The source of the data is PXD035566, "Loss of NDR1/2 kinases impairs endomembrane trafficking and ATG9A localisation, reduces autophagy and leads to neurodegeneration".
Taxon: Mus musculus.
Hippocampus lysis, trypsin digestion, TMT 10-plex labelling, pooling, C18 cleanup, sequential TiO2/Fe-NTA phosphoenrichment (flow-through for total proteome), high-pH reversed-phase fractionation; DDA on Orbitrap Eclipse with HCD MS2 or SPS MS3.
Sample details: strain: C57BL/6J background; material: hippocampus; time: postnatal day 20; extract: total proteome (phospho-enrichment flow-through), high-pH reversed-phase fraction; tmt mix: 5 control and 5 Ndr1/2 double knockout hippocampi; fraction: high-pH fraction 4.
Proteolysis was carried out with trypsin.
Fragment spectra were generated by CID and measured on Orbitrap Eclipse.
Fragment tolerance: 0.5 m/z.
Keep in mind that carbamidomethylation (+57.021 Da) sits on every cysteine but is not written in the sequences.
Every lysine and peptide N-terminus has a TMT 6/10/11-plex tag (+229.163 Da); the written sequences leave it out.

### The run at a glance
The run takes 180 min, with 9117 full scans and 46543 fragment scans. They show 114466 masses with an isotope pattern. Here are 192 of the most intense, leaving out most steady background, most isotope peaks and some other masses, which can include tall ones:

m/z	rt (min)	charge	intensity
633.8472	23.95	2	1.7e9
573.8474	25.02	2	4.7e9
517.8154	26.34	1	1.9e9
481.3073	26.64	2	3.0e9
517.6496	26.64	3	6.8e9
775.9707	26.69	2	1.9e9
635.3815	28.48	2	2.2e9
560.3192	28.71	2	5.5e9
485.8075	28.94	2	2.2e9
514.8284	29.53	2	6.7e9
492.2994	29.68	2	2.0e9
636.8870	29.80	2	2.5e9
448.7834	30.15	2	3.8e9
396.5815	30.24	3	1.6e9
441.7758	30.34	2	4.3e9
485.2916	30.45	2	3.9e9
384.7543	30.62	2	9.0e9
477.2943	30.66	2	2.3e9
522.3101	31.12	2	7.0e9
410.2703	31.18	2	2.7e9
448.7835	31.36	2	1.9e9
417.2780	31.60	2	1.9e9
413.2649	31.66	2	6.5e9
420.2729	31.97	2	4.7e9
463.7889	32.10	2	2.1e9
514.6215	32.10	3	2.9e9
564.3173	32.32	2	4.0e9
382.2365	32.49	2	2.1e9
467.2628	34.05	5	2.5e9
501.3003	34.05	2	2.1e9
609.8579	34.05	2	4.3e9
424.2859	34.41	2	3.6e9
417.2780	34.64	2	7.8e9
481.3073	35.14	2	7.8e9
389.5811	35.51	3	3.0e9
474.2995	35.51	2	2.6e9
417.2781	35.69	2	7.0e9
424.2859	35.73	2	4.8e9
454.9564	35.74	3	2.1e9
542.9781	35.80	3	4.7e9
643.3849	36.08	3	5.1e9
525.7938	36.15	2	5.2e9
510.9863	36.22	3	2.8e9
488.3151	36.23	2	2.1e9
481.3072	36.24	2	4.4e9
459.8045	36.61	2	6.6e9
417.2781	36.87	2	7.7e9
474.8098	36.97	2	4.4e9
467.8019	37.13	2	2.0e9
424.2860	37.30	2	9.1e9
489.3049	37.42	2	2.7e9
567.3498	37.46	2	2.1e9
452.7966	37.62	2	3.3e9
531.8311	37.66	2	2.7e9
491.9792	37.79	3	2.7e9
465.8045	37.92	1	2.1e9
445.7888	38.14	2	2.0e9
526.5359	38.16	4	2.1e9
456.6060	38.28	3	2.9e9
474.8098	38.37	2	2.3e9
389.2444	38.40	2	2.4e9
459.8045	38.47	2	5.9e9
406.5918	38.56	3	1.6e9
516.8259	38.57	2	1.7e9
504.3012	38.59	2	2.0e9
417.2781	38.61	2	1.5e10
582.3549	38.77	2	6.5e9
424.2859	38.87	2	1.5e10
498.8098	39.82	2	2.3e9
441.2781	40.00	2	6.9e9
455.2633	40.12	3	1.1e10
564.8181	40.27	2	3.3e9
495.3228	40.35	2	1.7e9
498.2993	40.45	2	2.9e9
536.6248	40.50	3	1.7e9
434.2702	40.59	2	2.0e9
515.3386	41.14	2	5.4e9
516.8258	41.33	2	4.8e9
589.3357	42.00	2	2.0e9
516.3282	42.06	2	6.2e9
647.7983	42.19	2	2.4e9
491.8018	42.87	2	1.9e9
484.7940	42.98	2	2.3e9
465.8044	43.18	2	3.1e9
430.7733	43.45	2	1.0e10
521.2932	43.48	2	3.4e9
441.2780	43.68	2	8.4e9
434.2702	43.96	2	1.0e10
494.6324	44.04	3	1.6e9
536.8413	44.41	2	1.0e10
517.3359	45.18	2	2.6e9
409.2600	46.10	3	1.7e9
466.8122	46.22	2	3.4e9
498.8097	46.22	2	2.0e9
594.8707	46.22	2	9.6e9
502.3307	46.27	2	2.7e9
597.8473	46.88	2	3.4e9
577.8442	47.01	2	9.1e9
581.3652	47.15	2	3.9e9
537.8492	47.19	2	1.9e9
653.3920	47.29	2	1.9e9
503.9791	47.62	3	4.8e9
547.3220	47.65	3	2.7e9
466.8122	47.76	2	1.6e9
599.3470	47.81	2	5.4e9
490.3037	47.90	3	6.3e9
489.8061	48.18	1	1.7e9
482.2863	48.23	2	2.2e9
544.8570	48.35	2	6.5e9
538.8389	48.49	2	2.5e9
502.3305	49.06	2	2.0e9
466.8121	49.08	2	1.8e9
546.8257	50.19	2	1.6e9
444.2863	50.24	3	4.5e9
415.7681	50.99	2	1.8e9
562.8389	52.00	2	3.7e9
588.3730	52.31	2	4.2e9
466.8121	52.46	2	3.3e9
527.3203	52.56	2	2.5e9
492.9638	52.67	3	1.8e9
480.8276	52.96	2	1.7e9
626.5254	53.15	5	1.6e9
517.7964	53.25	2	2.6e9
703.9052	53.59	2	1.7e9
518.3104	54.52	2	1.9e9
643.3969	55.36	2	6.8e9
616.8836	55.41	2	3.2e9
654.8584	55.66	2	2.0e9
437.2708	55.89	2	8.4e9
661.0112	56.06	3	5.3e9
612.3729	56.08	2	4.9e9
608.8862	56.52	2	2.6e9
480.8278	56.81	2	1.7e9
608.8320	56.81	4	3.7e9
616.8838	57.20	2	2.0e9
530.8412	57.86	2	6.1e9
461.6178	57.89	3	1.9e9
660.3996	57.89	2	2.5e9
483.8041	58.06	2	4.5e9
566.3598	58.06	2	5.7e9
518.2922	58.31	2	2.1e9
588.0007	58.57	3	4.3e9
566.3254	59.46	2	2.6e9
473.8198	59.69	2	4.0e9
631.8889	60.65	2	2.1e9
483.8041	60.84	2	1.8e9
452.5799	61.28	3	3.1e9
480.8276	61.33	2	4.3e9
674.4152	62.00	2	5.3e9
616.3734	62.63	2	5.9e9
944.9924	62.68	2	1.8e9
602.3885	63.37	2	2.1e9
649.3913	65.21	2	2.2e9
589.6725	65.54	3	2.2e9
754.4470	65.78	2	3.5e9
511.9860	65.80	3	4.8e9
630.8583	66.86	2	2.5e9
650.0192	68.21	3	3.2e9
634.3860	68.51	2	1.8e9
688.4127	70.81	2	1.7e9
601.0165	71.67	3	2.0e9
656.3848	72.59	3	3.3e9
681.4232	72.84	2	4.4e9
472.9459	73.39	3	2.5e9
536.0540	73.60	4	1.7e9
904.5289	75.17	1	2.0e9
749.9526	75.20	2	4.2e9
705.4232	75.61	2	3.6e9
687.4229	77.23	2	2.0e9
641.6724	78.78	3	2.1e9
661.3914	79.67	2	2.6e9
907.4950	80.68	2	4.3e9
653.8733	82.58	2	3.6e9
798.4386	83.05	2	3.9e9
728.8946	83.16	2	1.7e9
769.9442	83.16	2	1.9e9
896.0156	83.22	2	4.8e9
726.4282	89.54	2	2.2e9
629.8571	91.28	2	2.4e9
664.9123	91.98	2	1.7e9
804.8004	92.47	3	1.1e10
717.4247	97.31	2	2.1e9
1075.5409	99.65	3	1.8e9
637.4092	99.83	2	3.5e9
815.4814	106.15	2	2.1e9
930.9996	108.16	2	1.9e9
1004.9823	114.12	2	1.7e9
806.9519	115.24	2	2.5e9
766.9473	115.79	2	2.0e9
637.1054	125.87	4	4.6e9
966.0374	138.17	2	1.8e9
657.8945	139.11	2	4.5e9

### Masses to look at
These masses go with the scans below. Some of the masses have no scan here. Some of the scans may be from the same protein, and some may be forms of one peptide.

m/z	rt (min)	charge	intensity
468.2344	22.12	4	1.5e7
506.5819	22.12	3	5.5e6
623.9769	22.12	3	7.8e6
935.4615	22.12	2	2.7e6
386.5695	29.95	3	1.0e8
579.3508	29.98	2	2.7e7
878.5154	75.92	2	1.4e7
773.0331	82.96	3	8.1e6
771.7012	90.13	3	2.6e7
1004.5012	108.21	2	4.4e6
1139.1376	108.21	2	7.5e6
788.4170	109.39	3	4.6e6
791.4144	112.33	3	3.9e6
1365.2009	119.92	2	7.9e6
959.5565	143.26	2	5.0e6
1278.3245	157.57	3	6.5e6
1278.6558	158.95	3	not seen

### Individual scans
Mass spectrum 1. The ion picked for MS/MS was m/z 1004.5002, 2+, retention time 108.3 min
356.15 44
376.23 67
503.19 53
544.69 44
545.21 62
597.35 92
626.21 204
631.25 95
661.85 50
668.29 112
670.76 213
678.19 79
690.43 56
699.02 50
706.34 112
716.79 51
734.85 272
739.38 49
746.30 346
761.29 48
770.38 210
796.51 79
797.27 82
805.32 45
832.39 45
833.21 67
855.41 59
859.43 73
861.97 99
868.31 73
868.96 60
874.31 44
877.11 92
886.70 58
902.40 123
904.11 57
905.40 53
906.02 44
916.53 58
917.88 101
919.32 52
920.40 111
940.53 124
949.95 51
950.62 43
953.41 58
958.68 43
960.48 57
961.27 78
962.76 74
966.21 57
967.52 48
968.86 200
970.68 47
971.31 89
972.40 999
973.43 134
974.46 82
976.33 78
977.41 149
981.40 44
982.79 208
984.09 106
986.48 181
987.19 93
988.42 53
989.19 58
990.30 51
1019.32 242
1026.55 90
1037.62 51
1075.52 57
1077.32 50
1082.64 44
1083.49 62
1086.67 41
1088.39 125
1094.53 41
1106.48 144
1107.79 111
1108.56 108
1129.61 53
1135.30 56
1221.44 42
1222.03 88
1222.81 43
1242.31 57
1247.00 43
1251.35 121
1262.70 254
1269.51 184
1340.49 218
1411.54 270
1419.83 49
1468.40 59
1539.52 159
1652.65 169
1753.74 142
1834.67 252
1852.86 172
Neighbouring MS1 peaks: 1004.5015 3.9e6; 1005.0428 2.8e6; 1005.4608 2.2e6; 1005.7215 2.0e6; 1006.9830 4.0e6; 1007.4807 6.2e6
What each peak is: y3 (356.15) | b2 (503.19) | y11²⁺ (544.69) | y6 (597.35) | b3 (631.25) | y7 (668.29) | y8 (739.38) | b4 (746.30) | a5 (805.32) | b5 (833.21) | y9 (902.40) | b6 (920.40) | y10-H2O (971.31) | b7 (1019.32) | y11 or b8-H2O (1088.39) | b8 (1106.48) | y13 (1262.70) | b9 (1269.51) | b10 (1340.49) | b11 (1411.54) | b13 (1539.52) | b14 (1652.65) | b15 (1753.74) | b16 (1852.86)
Match: SWQDSSVSYAAGALTVH - 0.99
Source protein: Protein MEMO1 (Memo1, Q91VH6)

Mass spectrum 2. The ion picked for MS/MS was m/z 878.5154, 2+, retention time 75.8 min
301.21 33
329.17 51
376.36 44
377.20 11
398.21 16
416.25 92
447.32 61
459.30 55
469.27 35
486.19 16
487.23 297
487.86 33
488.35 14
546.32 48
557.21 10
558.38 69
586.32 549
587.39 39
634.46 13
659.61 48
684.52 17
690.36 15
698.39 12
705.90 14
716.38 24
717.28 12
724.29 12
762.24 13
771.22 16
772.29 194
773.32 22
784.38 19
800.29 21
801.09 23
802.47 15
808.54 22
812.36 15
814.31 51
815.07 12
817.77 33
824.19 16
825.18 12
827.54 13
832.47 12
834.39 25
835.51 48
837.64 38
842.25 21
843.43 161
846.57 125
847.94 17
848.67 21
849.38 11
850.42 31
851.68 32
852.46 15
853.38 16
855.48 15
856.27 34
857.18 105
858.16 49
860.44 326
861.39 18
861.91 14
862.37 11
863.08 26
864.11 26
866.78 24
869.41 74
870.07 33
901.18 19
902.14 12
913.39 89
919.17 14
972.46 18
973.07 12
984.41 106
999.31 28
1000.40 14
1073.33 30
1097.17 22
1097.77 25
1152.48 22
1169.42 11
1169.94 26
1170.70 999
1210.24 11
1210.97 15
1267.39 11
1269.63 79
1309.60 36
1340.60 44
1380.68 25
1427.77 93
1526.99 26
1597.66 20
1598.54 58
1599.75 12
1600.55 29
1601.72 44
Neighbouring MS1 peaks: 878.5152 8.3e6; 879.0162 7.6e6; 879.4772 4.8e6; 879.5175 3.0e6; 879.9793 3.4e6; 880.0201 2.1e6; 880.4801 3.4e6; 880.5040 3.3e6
What each peak is: a1 (301.21) | b1 (329.17) | y1 (376.36) | y1 iso1 (377.20) | b2 (416.25) | y2 (447.32) | a3 (459.30) | b3-H2O (469.27) | b3 (487.23) | y3 (546.32) | a4 (558.38) | b4 (586.32) | b4 iso1 (587.39) | y5 (772.29) | y5 iso1 (773.32) | y6 (843.43) | p-H2O²⁺ (869.41) | b7 (913.39) | b8 (984.41) | y9 (1170.70) | y10 (1269.63) | b11 (1309.60) | b12 (1380.68) | y12 (1427.77)
Match: VSAVPTEAPEVAK - 0.99
Source protein: Protein unc-13 homolog A (Unc13a, Q4KUS2)

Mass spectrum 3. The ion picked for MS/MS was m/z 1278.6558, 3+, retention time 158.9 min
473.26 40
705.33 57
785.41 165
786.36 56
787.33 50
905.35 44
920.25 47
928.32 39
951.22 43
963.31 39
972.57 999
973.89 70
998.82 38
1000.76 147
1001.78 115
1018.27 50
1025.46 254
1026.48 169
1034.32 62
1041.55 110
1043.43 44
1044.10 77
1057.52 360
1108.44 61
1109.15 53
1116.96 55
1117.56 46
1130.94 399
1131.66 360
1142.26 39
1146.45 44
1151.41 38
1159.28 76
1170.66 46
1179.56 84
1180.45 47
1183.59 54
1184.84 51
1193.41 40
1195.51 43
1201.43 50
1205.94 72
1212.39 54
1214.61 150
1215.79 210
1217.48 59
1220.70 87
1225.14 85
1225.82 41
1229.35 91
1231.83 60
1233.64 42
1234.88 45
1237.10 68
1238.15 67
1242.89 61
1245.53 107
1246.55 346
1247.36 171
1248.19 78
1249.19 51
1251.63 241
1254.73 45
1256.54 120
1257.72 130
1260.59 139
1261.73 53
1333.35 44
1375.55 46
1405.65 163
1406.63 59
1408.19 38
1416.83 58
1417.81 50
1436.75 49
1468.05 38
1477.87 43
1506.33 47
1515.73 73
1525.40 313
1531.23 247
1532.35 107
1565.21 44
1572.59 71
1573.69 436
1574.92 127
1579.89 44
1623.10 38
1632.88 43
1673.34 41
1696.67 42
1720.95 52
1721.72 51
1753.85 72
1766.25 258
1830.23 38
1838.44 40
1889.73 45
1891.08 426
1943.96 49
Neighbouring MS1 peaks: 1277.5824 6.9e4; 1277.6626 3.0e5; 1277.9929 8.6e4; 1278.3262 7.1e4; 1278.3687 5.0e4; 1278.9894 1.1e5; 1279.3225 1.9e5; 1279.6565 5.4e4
What each peak is: b5 (785.41) | b5 iso1 (786.36) | b15²⁺ (972.57) | b16²⁺ (1000.76) | b17²⁺ (1057.52) | y10 (1108.44) | b18²⁺ (1130.94) | y11 (1179.56) | y11 iso1 (1180.45) | y13 (1405.65) | y13 iso1 (1406.63) | b11-H2O (1436.75) | y28²⁺ (1525.40) | y15 (1573.69) | b27²⁺ (1579.89) | y16 (1720.95) | b31²⁺ (1766.25) | y18 (1891.08) | b15 (1943.96)
Match: VLEVDSERPVTCTLDGLFPAPEAGVYLSLGDQ[+0.9840]R - 0.85
Source protein: Intercellular adhesion molecule 5 (Icam5, Q60625)

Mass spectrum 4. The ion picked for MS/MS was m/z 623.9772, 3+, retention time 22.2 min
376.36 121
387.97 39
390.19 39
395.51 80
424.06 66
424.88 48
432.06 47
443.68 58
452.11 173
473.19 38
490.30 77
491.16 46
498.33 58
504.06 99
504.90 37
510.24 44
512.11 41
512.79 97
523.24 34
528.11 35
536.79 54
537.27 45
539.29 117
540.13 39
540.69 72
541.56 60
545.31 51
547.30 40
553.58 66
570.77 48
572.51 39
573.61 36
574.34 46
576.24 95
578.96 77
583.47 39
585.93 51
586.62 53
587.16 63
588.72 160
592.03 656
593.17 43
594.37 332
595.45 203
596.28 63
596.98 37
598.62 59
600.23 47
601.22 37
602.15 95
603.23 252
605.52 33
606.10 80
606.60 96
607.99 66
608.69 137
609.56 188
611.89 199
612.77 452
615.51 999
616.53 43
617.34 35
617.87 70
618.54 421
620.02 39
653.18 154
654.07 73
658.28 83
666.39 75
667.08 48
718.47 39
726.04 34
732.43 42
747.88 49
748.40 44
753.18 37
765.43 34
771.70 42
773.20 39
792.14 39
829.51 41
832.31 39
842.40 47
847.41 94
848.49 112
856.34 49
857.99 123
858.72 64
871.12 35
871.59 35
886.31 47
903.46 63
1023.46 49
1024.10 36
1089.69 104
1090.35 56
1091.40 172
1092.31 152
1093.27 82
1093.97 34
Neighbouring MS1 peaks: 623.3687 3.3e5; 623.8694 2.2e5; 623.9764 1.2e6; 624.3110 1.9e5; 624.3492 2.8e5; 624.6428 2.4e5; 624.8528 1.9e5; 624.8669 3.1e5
What each peak is: y1 (376.36) | b1 (390.19) | b2 (504.06) | b2 iso1 (504.90) | y2 (539.29) | y2 iso1 (540.13) | b9²⁺ (609.56) | y3 (653.18) | y3 iso1 (654.07) | y5 (847.41) | b6 (886.31) | b7 (1023.46)
Match: CNNPNGHGHNYK - 0.99
Source protein: 6-pyruvoyl tetrahydrobiopterin synthase (Pts, Q9R1Z7)

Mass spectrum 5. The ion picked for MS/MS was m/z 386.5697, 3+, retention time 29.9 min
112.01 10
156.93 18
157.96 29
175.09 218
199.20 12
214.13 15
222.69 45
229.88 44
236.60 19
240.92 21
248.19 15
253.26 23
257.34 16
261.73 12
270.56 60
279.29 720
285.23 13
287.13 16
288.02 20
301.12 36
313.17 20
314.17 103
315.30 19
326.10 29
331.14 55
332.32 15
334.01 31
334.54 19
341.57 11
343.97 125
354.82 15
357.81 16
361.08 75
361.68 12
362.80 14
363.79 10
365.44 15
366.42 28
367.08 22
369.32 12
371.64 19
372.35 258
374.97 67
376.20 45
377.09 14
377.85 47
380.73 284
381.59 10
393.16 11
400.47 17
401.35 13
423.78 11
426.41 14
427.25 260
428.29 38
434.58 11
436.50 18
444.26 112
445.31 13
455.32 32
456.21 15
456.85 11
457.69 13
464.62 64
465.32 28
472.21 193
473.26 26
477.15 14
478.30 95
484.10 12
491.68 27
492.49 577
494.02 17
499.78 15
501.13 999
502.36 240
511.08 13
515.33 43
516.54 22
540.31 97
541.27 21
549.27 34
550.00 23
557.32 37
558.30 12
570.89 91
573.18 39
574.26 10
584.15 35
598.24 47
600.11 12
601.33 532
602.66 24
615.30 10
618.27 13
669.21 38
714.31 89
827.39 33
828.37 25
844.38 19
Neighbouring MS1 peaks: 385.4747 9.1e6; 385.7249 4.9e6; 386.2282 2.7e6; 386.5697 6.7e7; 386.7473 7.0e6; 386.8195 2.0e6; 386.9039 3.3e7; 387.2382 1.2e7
What each peak is: y1 (175.09) | y4²⁺ (279.29) | b4²⁺ (301.12) | y2-NH3 (314.17) | b2-H2O (326.10) | y2 (331.14) | y5²⁺ (343.97) | p-H2O³⁺ (380.73) | y3-NH3 or y7-H2O²⁺ (427.25) | y3 (444.26) | y3 iso1 (445.31) | b3 (472.21) | b3 iso1 (473.26) | b7²⁺ (492.49) | y4-NH3 (540.31) | y4-NH3 iso1 (541.27) | y4 (557.32) | y4 iso1 (558.30) | b4 (601.33) | b5 (714.31) | b6 (827.39)
Match: GGQELIRR - 0.99
Source protein: Intercellular adhesion molecule 5 (Icam5, Q60625)

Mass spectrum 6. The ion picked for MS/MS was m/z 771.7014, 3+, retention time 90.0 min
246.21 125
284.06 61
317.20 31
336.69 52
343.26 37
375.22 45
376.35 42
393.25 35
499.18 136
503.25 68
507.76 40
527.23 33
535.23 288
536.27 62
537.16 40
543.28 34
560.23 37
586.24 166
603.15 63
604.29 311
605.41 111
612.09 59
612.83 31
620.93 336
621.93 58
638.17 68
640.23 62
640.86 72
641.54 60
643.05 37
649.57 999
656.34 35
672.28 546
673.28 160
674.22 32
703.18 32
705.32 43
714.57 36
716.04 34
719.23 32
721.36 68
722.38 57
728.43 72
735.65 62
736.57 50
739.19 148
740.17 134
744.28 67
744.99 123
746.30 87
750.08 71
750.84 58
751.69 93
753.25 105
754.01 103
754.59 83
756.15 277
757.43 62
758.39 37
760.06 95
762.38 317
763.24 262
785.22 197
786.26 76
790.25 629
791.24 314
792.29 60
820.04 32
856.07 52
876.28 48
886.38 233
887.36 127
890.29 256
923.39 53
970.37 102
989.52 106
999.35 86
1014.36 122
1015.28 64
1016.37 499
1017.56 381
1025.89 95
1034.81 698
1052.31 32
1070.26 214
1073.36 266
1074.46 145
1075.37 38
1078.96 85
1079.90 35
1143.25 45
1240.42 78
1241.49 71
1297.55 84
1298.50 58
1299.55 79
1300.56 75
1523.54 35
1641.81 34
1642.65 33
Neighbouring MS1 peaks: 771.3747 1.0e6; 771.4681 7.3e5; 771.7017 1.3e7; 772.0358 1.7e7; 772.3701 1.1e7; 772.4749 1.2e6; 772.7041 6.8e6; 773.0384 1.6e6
What each peak is: y2 (246.21) | b1 (317.20) | y5²⁺ (336.69) | y3 (375.22) | y6²⁺ (393.25) | y8-NH3²⁺ or y8-H2O²⁺ (499.18) | b2 (503.25) | y8²⁺ (507.76) | y4 (535.23) | y4 iso1 (536.27) | b3-H2O or b8²⁺ (586.24) | b3 (604.29) | b3 iso1 (605.41) | y10²⁺ (620.93) | y11²⁺ (649.57) | y5 (672.28) | y5 iso1 (673.28) | y13-H2O²⁺ (753.25) | y13²⁺ (762.38) | y6 (785.22) | y6 iso1 (786.26) | b4 (790.25) | b4 iso1 (791.24) | y7 (886.38) | b13²⁺ (890.29) | b14²⁺ (970.37) | y16²⁺ or b6-NH3 (999.35) | y8 (1014.36) | y8 iso1 (1015.28) | b6 (1016.37) | b6 iso1 (1017.56) | b15-NH3²⁺ or b15-H2O²⁺ (1025.89) | b15²⁺ (1034.81) | b16²⁺ (1070.26) | b7 (1073.36) | b7 iso1 (1074.46) | y10 (1240.42) | y10 iso1 (1241.49) | y11 (1297.55) | y11 iso1 (1298.50) | b9 (1299.55) | b9 iso1 (1300.56) | y13 (1523.54) | b12 (1641.81) | b12 iso1 (1642.65)
Match: SWTWPEGPEQTLHCEAR - 0.99
Source protein: Intercellular adhesion molecule 5 (Icam5, Q60625)

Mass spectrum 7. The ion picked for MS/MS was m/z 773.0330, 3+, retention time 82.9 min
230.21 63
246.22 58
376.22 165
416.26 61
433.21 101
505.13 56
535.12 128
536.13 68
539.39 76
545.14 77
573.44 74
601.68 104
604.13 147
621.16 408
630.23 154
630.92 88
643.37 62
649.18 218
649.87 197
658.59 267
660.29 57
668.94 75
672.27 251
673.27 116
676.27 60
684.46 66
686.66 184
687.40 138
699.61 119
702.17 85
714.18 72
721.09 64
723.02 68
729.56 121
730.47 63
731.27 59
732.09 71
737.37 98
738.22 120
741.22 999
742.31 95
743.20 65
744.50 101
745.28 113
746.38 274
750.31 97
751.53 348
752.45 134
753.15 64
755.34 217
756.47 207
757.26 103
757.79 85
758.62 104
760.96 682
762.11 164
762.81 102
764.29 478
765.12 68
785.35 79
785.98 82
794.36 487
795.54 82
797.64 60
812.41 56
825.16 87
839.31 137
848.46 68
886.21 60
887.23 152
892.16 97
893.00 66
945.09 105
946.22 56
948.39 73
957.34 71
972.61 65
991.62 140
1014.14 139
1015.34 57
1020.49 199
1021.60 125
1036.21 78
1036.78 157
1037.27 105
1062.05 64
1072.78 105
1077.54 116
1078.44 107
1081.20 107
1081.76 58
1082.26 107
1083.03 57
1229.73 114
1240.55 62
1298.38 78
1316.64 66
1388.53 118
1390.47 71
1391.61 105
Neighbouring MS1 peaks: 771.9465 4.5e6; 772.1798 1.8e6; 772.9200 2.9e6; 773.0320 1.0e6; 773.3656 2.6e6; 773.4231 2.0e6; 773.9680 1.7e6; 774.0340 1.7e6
Compared with scan 6, this peptide measures about 3.99 Da heavier. Recurring here: scan 6's y2, y4, y5, y6, y10, y10²⁺, y11²⁺ and y13²⁺. Shifted by that mass, divided by the ion's charge: that scan's b4 to 794.36, b6 to 1020.49, b7 to 1077.54, b13²⁺ to 892.16, b15²⁺ to 1036.78.
What each peak is: y2 (246.22) | y11³⁺ (433.21) | y4 (535.12) | y10²⁺ (621.16) | b9-H2O²⁺ (643.37) | y11²⁺ (649.18) | y5 (672.27) | y5 iso1 (673.27) | b11-H2O²⁺ (757.79) | y13²⁺ (762.81) | y6 (785.35) | b4 (794.36) | b4 iso1 (795.54) | y14-H2O²⁺ (848.46) | b13²⁺ (892.16) | b6 (1020.49) | b6 iso1 (1021.60) | b15²⁺ (1036.78) | b7 (1077.54) | y10 (1240.55)
Match: SWTW[+3.9949]PEGPEQTLHCEAR - 0.75 or SW[+3.9949]TWPEGPEQTLHCEAR - 0.10
Source protein: Intercellular adhesion molecule 5 (Icam5, Q60625)

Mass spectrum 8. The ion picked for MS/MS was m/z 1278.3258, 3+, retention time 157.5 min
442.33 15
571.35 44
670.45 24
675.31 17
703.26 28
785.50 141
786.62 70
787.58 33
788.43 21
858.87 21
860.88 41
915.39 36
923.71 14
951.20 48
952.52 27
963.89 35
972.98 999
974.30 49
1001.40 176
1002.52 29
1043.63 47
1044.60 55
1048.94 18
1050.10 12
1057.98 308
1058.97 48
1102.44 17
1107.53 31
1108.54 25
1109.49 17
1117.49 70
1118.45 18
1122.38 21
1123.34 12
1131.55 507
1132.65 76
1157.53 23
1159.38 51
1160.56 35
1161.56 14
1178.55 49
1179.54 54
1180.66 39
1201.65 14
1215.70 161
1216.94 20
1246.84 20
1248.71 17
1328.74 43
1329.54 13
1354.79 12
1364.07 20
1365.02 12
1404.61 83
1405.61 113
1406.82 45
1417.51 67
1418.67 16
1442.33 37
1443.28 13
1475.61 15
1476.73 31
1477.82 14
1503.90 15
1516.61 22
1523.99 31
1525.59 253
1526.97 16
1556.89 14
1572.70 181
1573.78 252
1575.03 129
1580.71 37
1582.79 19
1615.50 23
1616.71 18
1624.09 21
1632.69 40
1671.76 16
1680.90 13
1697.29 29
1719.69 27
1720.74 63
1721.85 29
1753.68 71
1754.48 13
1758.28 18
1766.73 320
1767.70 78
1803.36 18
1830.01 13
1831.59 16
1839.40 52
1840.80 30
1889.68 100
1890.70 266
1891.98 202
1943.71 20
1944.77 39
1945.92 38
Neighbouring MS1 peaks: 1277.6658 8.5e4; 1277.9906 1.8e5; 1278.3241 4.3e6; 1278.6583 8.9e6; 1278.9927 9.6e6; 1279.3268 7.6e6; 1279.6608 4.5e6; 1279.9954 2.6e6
Compared with scan 3, this peptide measures about 0.99 Da lighter. The peaks in common include scan 3's b5, b15²⁺ and b17²⁺.
What each peak is: b3 (571.35) | b4 (670.45) | b5 (785.50) | b5 iso1 (786.62) | y16²⁺ (860.88) | b15²⁺ (972.98) | b7 (1001.40) | b7 iso1 (1002.52) | b17²⁺ (1057.98) | y10 (1107.53) | y10 iso1 (1108.54) | b18²⁺ or y31³⁺ (1131.55) | b8 (1157.53) | y11 (1178.55) | b19²⁺ (1179.54) | y13 (1404.61) | y15 (1572.70) | y16 (1719.69)
Match: VLEVDSERPVTCTLDGLFPAPEAGVYLSLGDQR - 0.99
Source protein: Intercellular adhesion molecule 5 (Icam5, Q60625)

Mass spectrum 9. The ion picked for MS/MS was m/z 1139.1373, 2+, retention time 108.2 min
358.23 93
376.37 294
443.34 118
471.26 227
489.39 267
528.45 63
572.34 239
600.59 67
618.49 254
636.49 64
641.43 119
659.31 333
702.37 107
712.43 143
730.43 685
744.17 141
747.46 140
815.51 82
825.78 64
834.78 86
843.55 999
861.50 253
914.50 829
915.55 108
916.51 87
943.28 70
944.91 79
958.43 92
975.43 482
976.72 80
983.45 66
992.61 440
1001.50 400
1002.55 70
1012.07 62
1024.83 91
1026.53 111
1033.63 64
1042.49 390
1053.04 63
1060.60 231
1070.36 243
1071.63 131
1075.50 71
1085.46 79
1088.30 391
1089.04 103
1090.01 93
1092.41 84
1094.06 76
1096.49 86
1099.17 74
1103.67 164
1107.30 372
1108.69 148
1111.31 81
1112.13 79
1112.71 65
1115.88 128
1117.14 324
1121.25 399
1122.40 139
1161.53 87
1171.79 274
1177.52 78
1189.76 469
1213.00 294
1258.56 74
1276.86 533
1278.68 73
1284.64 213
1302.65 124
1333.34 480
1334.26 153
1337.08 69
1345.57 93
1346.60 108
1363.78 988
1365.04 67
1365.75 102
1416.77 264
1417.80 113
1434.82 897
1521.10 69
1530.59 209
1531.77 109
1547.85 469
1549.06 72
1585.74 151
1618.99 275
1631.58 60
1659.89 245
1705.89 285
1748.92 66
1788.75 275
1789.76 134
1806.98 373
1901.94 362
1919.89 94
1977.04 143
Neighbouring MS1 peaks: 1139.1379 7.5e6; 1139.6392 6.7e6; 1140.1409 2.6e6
What each peak is: b2 (358.23) | y1 (376.37) | a3 (443.34) | b3 (471.26) | y2 (489.39) | b4 (572.34) | y3-H2O (600.59) | y3 (618.49) | b5-H2O (641.43) | b5 (659.31) | a6 (702.37) | b6-H2O (712.43) | b6 (730.43) | y4 (747.46) | a7 (815.51) | b7 (843.55) | y5 (861.50) | b8 (914.50) | b8 iso1 (915.55) | y6-NH3 (958.43) | y6 (975.43) | b9-H2O (983.45) | b9 (1001.50) | b9 iso1 (1002.55) | a10 (1060.60) | y7-NH3 (1071.63) | b11-H2O or y8-H2O (1171.79) | y8 or b11 (1189.76) | y9-H2O (1258.56) | y9 (1276.86) | b12-H2O (1284.64) | b12 (1302.65) | y10 (1363.78) | b13 (1416.77) | b13 iso1 (1417.80) | y11 (1434.82) | y12 (1547.85) | y13 (1618.99) | b15 (1659.89) | y14 (1705.89) | b16 (1788.75) | b16 iso1 (1789.76) | y15 (1806.98) | b17 (1901.94) | y16 (1919.89) | y17 (1977.04)
Match: AGITSALASSTLNNEELK - 0.99
Source protein: Protein unc-13 homolog A (Unc13a, Q4KUS2)

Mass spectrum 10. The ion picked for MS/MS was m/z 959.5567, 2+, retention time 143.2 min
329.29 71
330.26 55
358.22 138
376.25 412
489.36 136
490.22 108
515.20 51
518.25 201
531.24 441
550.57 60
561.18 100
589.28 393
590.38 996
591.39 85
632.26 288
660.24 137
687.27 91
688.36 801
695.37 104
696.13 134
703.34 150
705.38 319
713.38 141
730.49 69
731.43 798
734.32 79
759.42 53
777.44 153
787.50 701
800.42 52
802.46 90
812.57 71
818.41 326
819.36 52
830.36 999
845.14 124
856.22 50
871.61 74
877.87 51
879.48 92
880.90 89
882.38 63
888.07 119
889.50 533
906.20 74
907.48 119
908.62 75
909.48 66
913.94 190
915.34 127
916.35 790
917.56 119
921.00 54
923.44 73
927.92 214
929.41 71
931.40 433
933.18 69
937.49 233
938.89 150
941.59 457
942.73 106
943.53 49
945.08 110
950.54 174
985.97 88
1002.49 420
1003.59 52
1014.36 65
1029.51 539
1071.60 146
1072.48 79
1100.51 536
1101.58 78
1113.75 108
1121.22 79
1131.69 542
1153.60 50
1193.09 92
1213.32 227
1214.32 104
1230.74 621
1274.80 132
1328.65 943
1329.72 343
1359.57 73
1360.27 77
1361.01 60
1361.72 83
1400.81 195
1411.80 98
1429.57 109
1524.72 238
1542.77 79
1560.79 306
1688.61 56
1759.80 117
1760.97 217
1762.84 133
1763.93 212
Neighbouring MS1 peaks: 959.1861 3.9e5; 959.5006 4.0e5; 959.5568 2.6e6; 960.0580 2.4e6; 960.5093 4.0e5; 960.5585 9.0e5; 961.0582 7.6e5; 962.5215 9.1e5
What each peak is: b1 (358.22) | y1 (376.25) | y2 (489.36) | b2 (518.25) | a3 (561.18) | b3 (589.28) | y3 (590.38) | y3 iso1 (591.39) | a4 (660.24) | b4 (688.36) | y4 (705.38) | a5 (759.42) | b5 (787.50) | y5-H2O (800.42) | y5 (818.41) | y5 iso1 (819.36) | y6-H2O (871.61) | y6 (889.50) | b6 (916.35) | p-H2O²⁺ (950.54) | y7 (1002.49) | y7 iso1 (1003.59) | b7 (1029.51) | b8 (1100.51) | b8 iso1 (1101.58) | y8 (1131.69) | y9 (1230.74) | b10 (1328.65) | y11 (1400.81) | b11 (1429.57) | b12-H2O (1524.72) | b12 (1542.77) | y12 (1560.79)
Match: QCAVVELALDTIK - 0.99
Source protein: Protein unc-13 homolog A (Unc13a, Q4KUS2)

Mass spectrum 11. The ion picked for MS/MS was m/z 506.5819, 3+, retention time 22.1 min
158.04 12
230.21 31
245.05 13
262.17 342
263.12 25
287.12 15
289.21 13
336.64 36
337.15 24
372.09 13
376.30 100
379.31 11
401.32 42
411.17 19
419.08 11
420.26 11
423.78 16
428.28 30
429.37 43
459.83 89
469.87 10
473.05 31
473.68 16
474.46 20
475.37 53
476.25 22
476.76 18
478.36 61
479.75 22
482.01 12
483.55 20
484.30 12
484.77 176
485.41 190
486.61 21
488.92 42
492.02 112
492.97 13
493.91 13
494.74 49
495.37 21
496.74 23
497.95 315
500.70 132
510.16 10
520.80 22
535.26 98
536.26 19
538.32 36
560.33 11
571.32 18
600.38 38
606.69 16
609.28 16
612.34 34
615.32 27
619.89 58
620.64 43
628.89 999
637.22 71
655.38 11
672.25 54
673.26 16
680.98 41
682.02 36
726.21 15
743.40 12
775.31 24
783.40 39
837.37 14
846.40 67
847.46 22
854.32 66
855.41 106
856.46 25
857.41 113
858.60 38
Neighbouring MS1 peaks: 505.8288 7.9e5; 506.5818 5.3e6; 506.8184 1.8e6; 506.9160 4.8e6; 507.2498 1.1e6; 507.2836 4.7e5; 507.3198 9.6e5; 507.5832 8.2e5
What each peak is: y2 (262.17) | y6²⁺ (336.64) | y8²⁺ (429.37) | y4 (478.36) | y9²⁺ (479.75) | b7²⁺ (492.02) | p-H2O³⁺ (500.70) | b8²⁺ (520.80) | y5 (535.26) | y5 iso1 (536.26) | b10²⁺ (628.89) | b5 (775.31) | b6 (846.40) | b6 iso1 (847.46) | y8 (857.41) | y8 iso1 (858.60)
Match: CVATNAHGTDSR - 0.99
Source protein: Intercellular adhesion molecule 5 (Icam5, Q60625)

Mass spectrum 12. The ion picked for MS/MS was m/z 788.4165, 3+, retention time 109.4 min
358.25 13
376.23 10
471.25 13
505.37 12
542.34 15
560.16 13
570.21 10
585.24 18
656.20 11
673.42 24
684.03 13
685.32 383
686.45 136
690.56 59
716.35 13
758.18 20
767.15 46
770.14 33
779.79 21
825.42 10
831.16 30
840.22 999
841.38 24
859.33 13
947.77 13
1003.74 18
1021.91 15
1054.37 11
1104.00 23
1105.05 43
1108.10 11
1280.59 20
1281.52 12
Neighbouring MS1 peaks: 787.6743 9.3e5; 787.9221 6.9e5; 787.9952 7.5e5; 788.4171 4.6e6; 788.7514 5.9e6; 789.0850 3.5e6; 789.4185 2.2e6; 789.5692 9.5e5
What each peak is: b4 (685.32) | b4 iso1 (686.45) | b11²⁺ (770.14) | y13-H2O²⁺ (831.16) | y13²⁺ (840.22) | y10 (1280.59) | y10 iso1 (1281.52)
Match: QLVDIREPETQPVCFFR - 0.99
Source protein: Intercellular adhesion molecule 5 (Icam5, Q60625)

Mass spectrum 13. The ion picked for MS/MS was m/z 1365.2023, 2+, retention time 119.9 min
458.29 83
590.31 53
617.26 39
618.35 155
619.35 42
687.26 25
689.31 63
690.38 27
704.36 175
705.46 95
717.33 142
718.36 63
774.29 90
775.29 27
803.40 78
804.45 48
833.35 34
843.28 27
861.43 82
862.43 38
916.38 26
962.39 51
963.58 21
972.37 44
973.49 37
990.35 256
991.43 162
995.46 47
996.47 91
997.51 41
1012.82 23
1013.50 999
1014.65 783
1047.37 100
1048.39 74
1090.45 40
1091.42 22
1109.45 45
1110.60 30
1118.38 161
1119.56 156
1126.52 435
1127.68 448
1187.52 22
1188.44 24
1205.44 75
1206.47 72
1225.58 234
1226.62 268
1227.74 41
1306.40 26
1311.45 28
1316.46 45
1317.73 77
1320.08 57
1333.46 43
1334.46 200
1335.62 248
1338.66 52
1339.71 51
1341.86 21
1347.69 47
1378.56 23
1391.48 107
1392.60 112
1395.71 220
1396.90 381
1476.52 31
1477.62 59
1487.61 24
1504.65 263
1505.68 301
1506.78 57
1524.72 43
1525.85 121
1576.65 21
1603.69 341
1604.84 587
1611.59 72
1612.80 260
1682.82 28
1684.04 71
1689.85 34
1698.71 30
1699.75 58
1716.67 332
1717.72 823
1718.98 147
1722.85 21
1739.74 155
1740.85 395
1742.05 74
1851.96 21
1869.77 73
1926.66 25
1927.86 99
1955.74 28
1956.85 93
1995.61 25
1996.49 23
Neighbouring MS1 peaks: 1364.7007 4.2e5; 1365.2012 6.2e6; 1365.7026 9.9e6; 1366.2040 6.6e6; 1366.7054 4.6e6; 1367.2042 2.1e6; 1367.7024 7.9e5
What each peak is: b2 (458.29) | a3 (590.31) | y6 (617.26) | b3 (618.35) | b3 iso1 (619.35) | y7-NH3 (687.26) | y7 (704.36) | y7 iso1 (705.46) | b4 (717.33) | b4 iso1 (718.36) | b5 (774.29) | b5 iso1 (775.29) | y8 (803.40) | y8 iso1 (804.45) | a6 (833.35) | b6-H2O (843.28) | b6 (861.43) | b6 iso1 (862.43) | y9 (916.38) | a7 (962.39) | b7-H2O (972.37) | b7 (990.35) | b7 iso1 (991.43) | y10-H2O (995.46) | y10-NH3 (996.47) | y10-NH3 iso1 (997.51) | y10 (1013.50) | y10 iso1 (1014.65) | b8 (1047.37) | b8 iso1 (1048.39) | a9 (1090.45) | y11-NH3 (1109.45) | y11-NH3 iso1 (1110.60) | b9 (1118.38) | y11 (1126.52) | y23-H2O²⁺ (1127.68) | b10-H2O (1187.52) | b10 (1205.44) | b10 iso1 (1206.47) | y12 (1225.58) | a11 (1306.40) | b11-H2O (1316.46) | b11 (1334.46) | y13 (1338.66) | y13 iso1 (1339.71) | b12 (1391.48) | b12 iso1 (1392.60) | y14 (1395.71) | b13 (1504.65) | b13 iso1 (1505.68) | y15 (1524.72) | b14 (1603.69) | y17 (1682.82) | b15-H2O (1698.71) | b15 (1716.67) | y18-NH3 (1722.85) | y18 (1739.74) | y19-NH3 (1851.96)
Match: VECVGSEGASEGIVLPLVSSNSGPR - 0.99
Source protein: Intercellular adhesion molecule 5 (Icam5, Q60625)

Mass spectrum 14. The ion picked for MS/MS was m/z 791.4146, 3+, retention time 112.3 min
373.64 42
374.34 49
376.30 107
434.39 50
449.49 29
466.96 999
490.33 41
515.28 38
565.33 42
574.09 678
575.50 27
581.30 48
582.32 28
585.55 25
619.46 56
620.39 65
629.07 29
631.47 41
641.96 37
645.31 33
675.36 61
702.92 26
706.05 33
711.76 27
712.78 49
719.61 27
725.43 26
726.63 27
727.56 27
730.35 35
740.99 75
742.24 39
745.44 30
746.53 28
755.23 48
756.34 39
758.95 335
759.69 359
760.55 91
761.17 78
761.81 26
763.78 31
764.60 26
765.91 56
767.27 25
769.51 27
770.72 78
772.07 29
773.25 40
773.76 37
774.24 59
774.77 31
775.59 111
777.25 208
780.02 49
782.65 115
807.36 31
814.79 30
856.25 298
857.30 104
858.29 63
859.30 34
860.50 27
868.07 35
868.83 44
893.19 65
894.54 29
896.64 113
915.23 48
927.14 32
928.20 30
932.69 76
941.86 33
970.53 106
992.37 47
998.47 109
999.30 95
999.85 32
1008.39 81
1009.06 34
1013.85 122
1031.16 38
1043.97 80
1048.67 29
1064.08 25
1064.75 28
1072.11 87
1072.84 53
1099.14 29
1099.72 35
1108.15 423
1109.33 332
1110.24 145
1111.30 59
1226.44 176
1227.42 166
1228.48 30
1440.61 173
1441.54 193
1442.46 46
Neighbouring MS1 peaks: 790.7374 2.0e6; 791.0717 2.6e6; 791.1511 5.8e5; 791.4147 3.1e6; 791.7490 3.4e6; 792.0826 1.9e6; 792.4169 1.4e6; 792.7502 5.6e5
What each peak is: y1 (376.30) | y6²⁺ (466.96) | y8²⁺ (574.09) | b3 (581.30) | y9²⁺ (631.47) | y3 (645.31) | y12²⁺ (758.95) | b5 (856.25) | b5 iso1 (857.30) | y14²⁺ (896.64) | b7 (998.47) | b9 (1226.44) | b9 iso1 (1227.42) | b11 (1440.61) | b11 iso1 (1441.54)
Match: GFFCDAALDVDGETLRK - 0.99
Source protein: Intercellular adhesion molecule 5 (Icam5, Q60625)

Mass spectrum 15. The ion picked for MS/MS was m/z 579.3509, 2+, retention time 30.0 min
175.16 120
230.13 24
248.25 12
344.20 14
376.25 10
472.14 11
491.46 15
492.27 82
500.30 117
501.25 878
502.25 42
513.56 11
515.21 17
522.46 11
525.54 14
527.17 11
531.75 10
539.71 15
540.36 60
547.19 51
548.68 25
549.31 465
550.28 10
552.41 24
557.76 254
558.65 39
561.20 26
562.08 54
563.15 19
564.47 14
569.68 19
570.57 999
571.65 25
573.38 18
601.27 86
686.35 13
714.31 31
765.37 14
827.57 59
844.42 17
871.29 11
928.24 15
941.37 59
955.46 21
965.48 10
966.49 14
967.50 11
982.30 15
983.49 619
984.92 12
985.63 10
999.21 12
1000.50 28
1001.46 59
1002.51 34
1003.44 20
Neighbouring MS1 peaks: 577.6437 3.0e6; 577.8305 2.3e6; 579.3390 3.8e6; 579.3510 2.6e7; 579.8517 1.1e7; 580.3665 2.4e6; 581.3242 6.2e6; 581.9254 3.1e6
The same neutral mass as scan 5, in a different charge state and at about the same time. Recurring here: that scan's b4, b5, b6, b7²⁺ and y1.
What each peak is: y1 (175.16) | b7²⁺ (492.27) | y4-NH3 (540.36) | p-H2O²⁺ (570.57) | b4 (601.27) | b5 (714.31) | b6 (827.57) | b7 (983.49)
Match: GGQELIRR - 0.99
Source protein: Intercellular adhesion molecule 5 (Icam5, Q60625)

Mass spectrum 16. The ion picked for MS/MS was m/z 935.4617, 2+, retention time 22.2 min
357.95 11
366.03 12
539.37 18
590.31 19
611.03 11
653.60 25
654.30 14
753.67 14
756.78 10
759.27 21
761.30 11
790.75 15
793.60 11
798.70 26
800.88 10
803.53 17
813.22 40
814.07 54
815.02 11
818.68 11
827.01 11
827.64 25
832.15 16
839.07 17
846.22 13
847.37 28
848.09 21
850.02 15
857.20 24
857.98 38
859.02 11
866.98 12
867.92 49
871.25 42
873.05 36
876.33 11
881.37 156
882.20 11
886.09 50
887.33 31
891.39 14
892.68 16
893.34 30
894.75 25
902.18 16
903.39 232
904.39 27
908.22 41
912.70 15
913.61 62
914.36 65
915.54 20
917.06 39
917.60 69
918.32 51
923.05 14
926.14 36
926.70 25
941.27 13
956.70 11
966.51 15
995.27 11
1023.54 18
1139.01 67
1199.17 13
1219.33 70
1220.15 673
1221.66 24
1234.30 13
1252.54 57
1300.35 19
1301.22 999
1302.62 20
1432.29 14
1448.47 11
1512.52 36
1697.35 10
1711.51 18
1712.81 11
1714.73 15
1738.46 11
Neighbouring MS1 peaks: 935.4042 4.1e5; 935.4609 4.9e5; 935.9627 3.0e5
What each peak is: y5 (847.37) | y9 (1252.54)
Match: CNNPNGHGHNYK - 0.90
Source protein: 6-pyruvoyl tetrahydrobiopterin synthase (Pts, Q9R1Z7)

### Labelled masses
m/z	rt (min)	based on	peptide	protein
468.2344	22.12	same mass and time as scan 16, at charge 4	CNNPNGHGHNYK	Pts
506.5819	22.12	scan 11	CVATNAHGTDSR	Icam5
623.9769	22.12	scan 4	CNNPNGHGHNYK	Pts
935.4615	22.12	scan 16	CNNPNGHGHNYK	Pts
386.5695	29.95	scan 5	GGQELIRR	Icam5
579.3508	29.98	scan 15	GGQELIRR	Icam5
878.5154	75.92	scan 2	VSAVPTEAPEVAK	Unc13a
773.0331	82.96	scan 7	SWTW[+3.9949]PEGPEQTLHCEAR (site uncertain)	Icam5
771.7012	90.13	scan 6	SWTWPEGPEQTLHCEAR	Icam5
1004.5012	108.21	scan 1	SWQDSSVSYAAGALTVH	Memo1
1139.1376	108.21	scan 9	AGITSALASSTLNNEELK	Unc13a
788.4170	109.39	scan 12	QLVDIREPETQPVCFFR	Icam5
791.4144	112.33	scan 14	GFFCDAALDVDGETLRK	Icam5
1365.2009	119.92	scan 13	VECVGSEGASEGIVLPLVSSNSGPR	Icam5
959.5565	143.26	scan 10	QCAVVELALDTIK	Unc13a
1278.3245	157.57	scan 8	VLEVDSERPVTCTLDGLFPAPEAGVYLSLGDQR	Icam5
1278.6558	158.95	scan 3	VLEVDSERPVTCTLDGLFPAPEAGVYLSLGDQ[+0.9840]R	Icam5

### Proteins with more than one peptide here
- Scans 2, 9 and 10: 3 peptides of Protein unc-13 homolog A (Unc13a, Q4KUS2). These scans cover residues 397-409, 525-542 and 1467-1479 of its 1712 residues.
- Scans 3, 5, 6, 7, 8, 11, 12, 13, 14 and 15: 7 peptides of Intercellular adhesion molecule 5 (Icam5, Q60625). These scans cover residues 86-102, 160-167, 238-270, 380-396, 418-434, 605-629 and 724-735 of its 917 residues.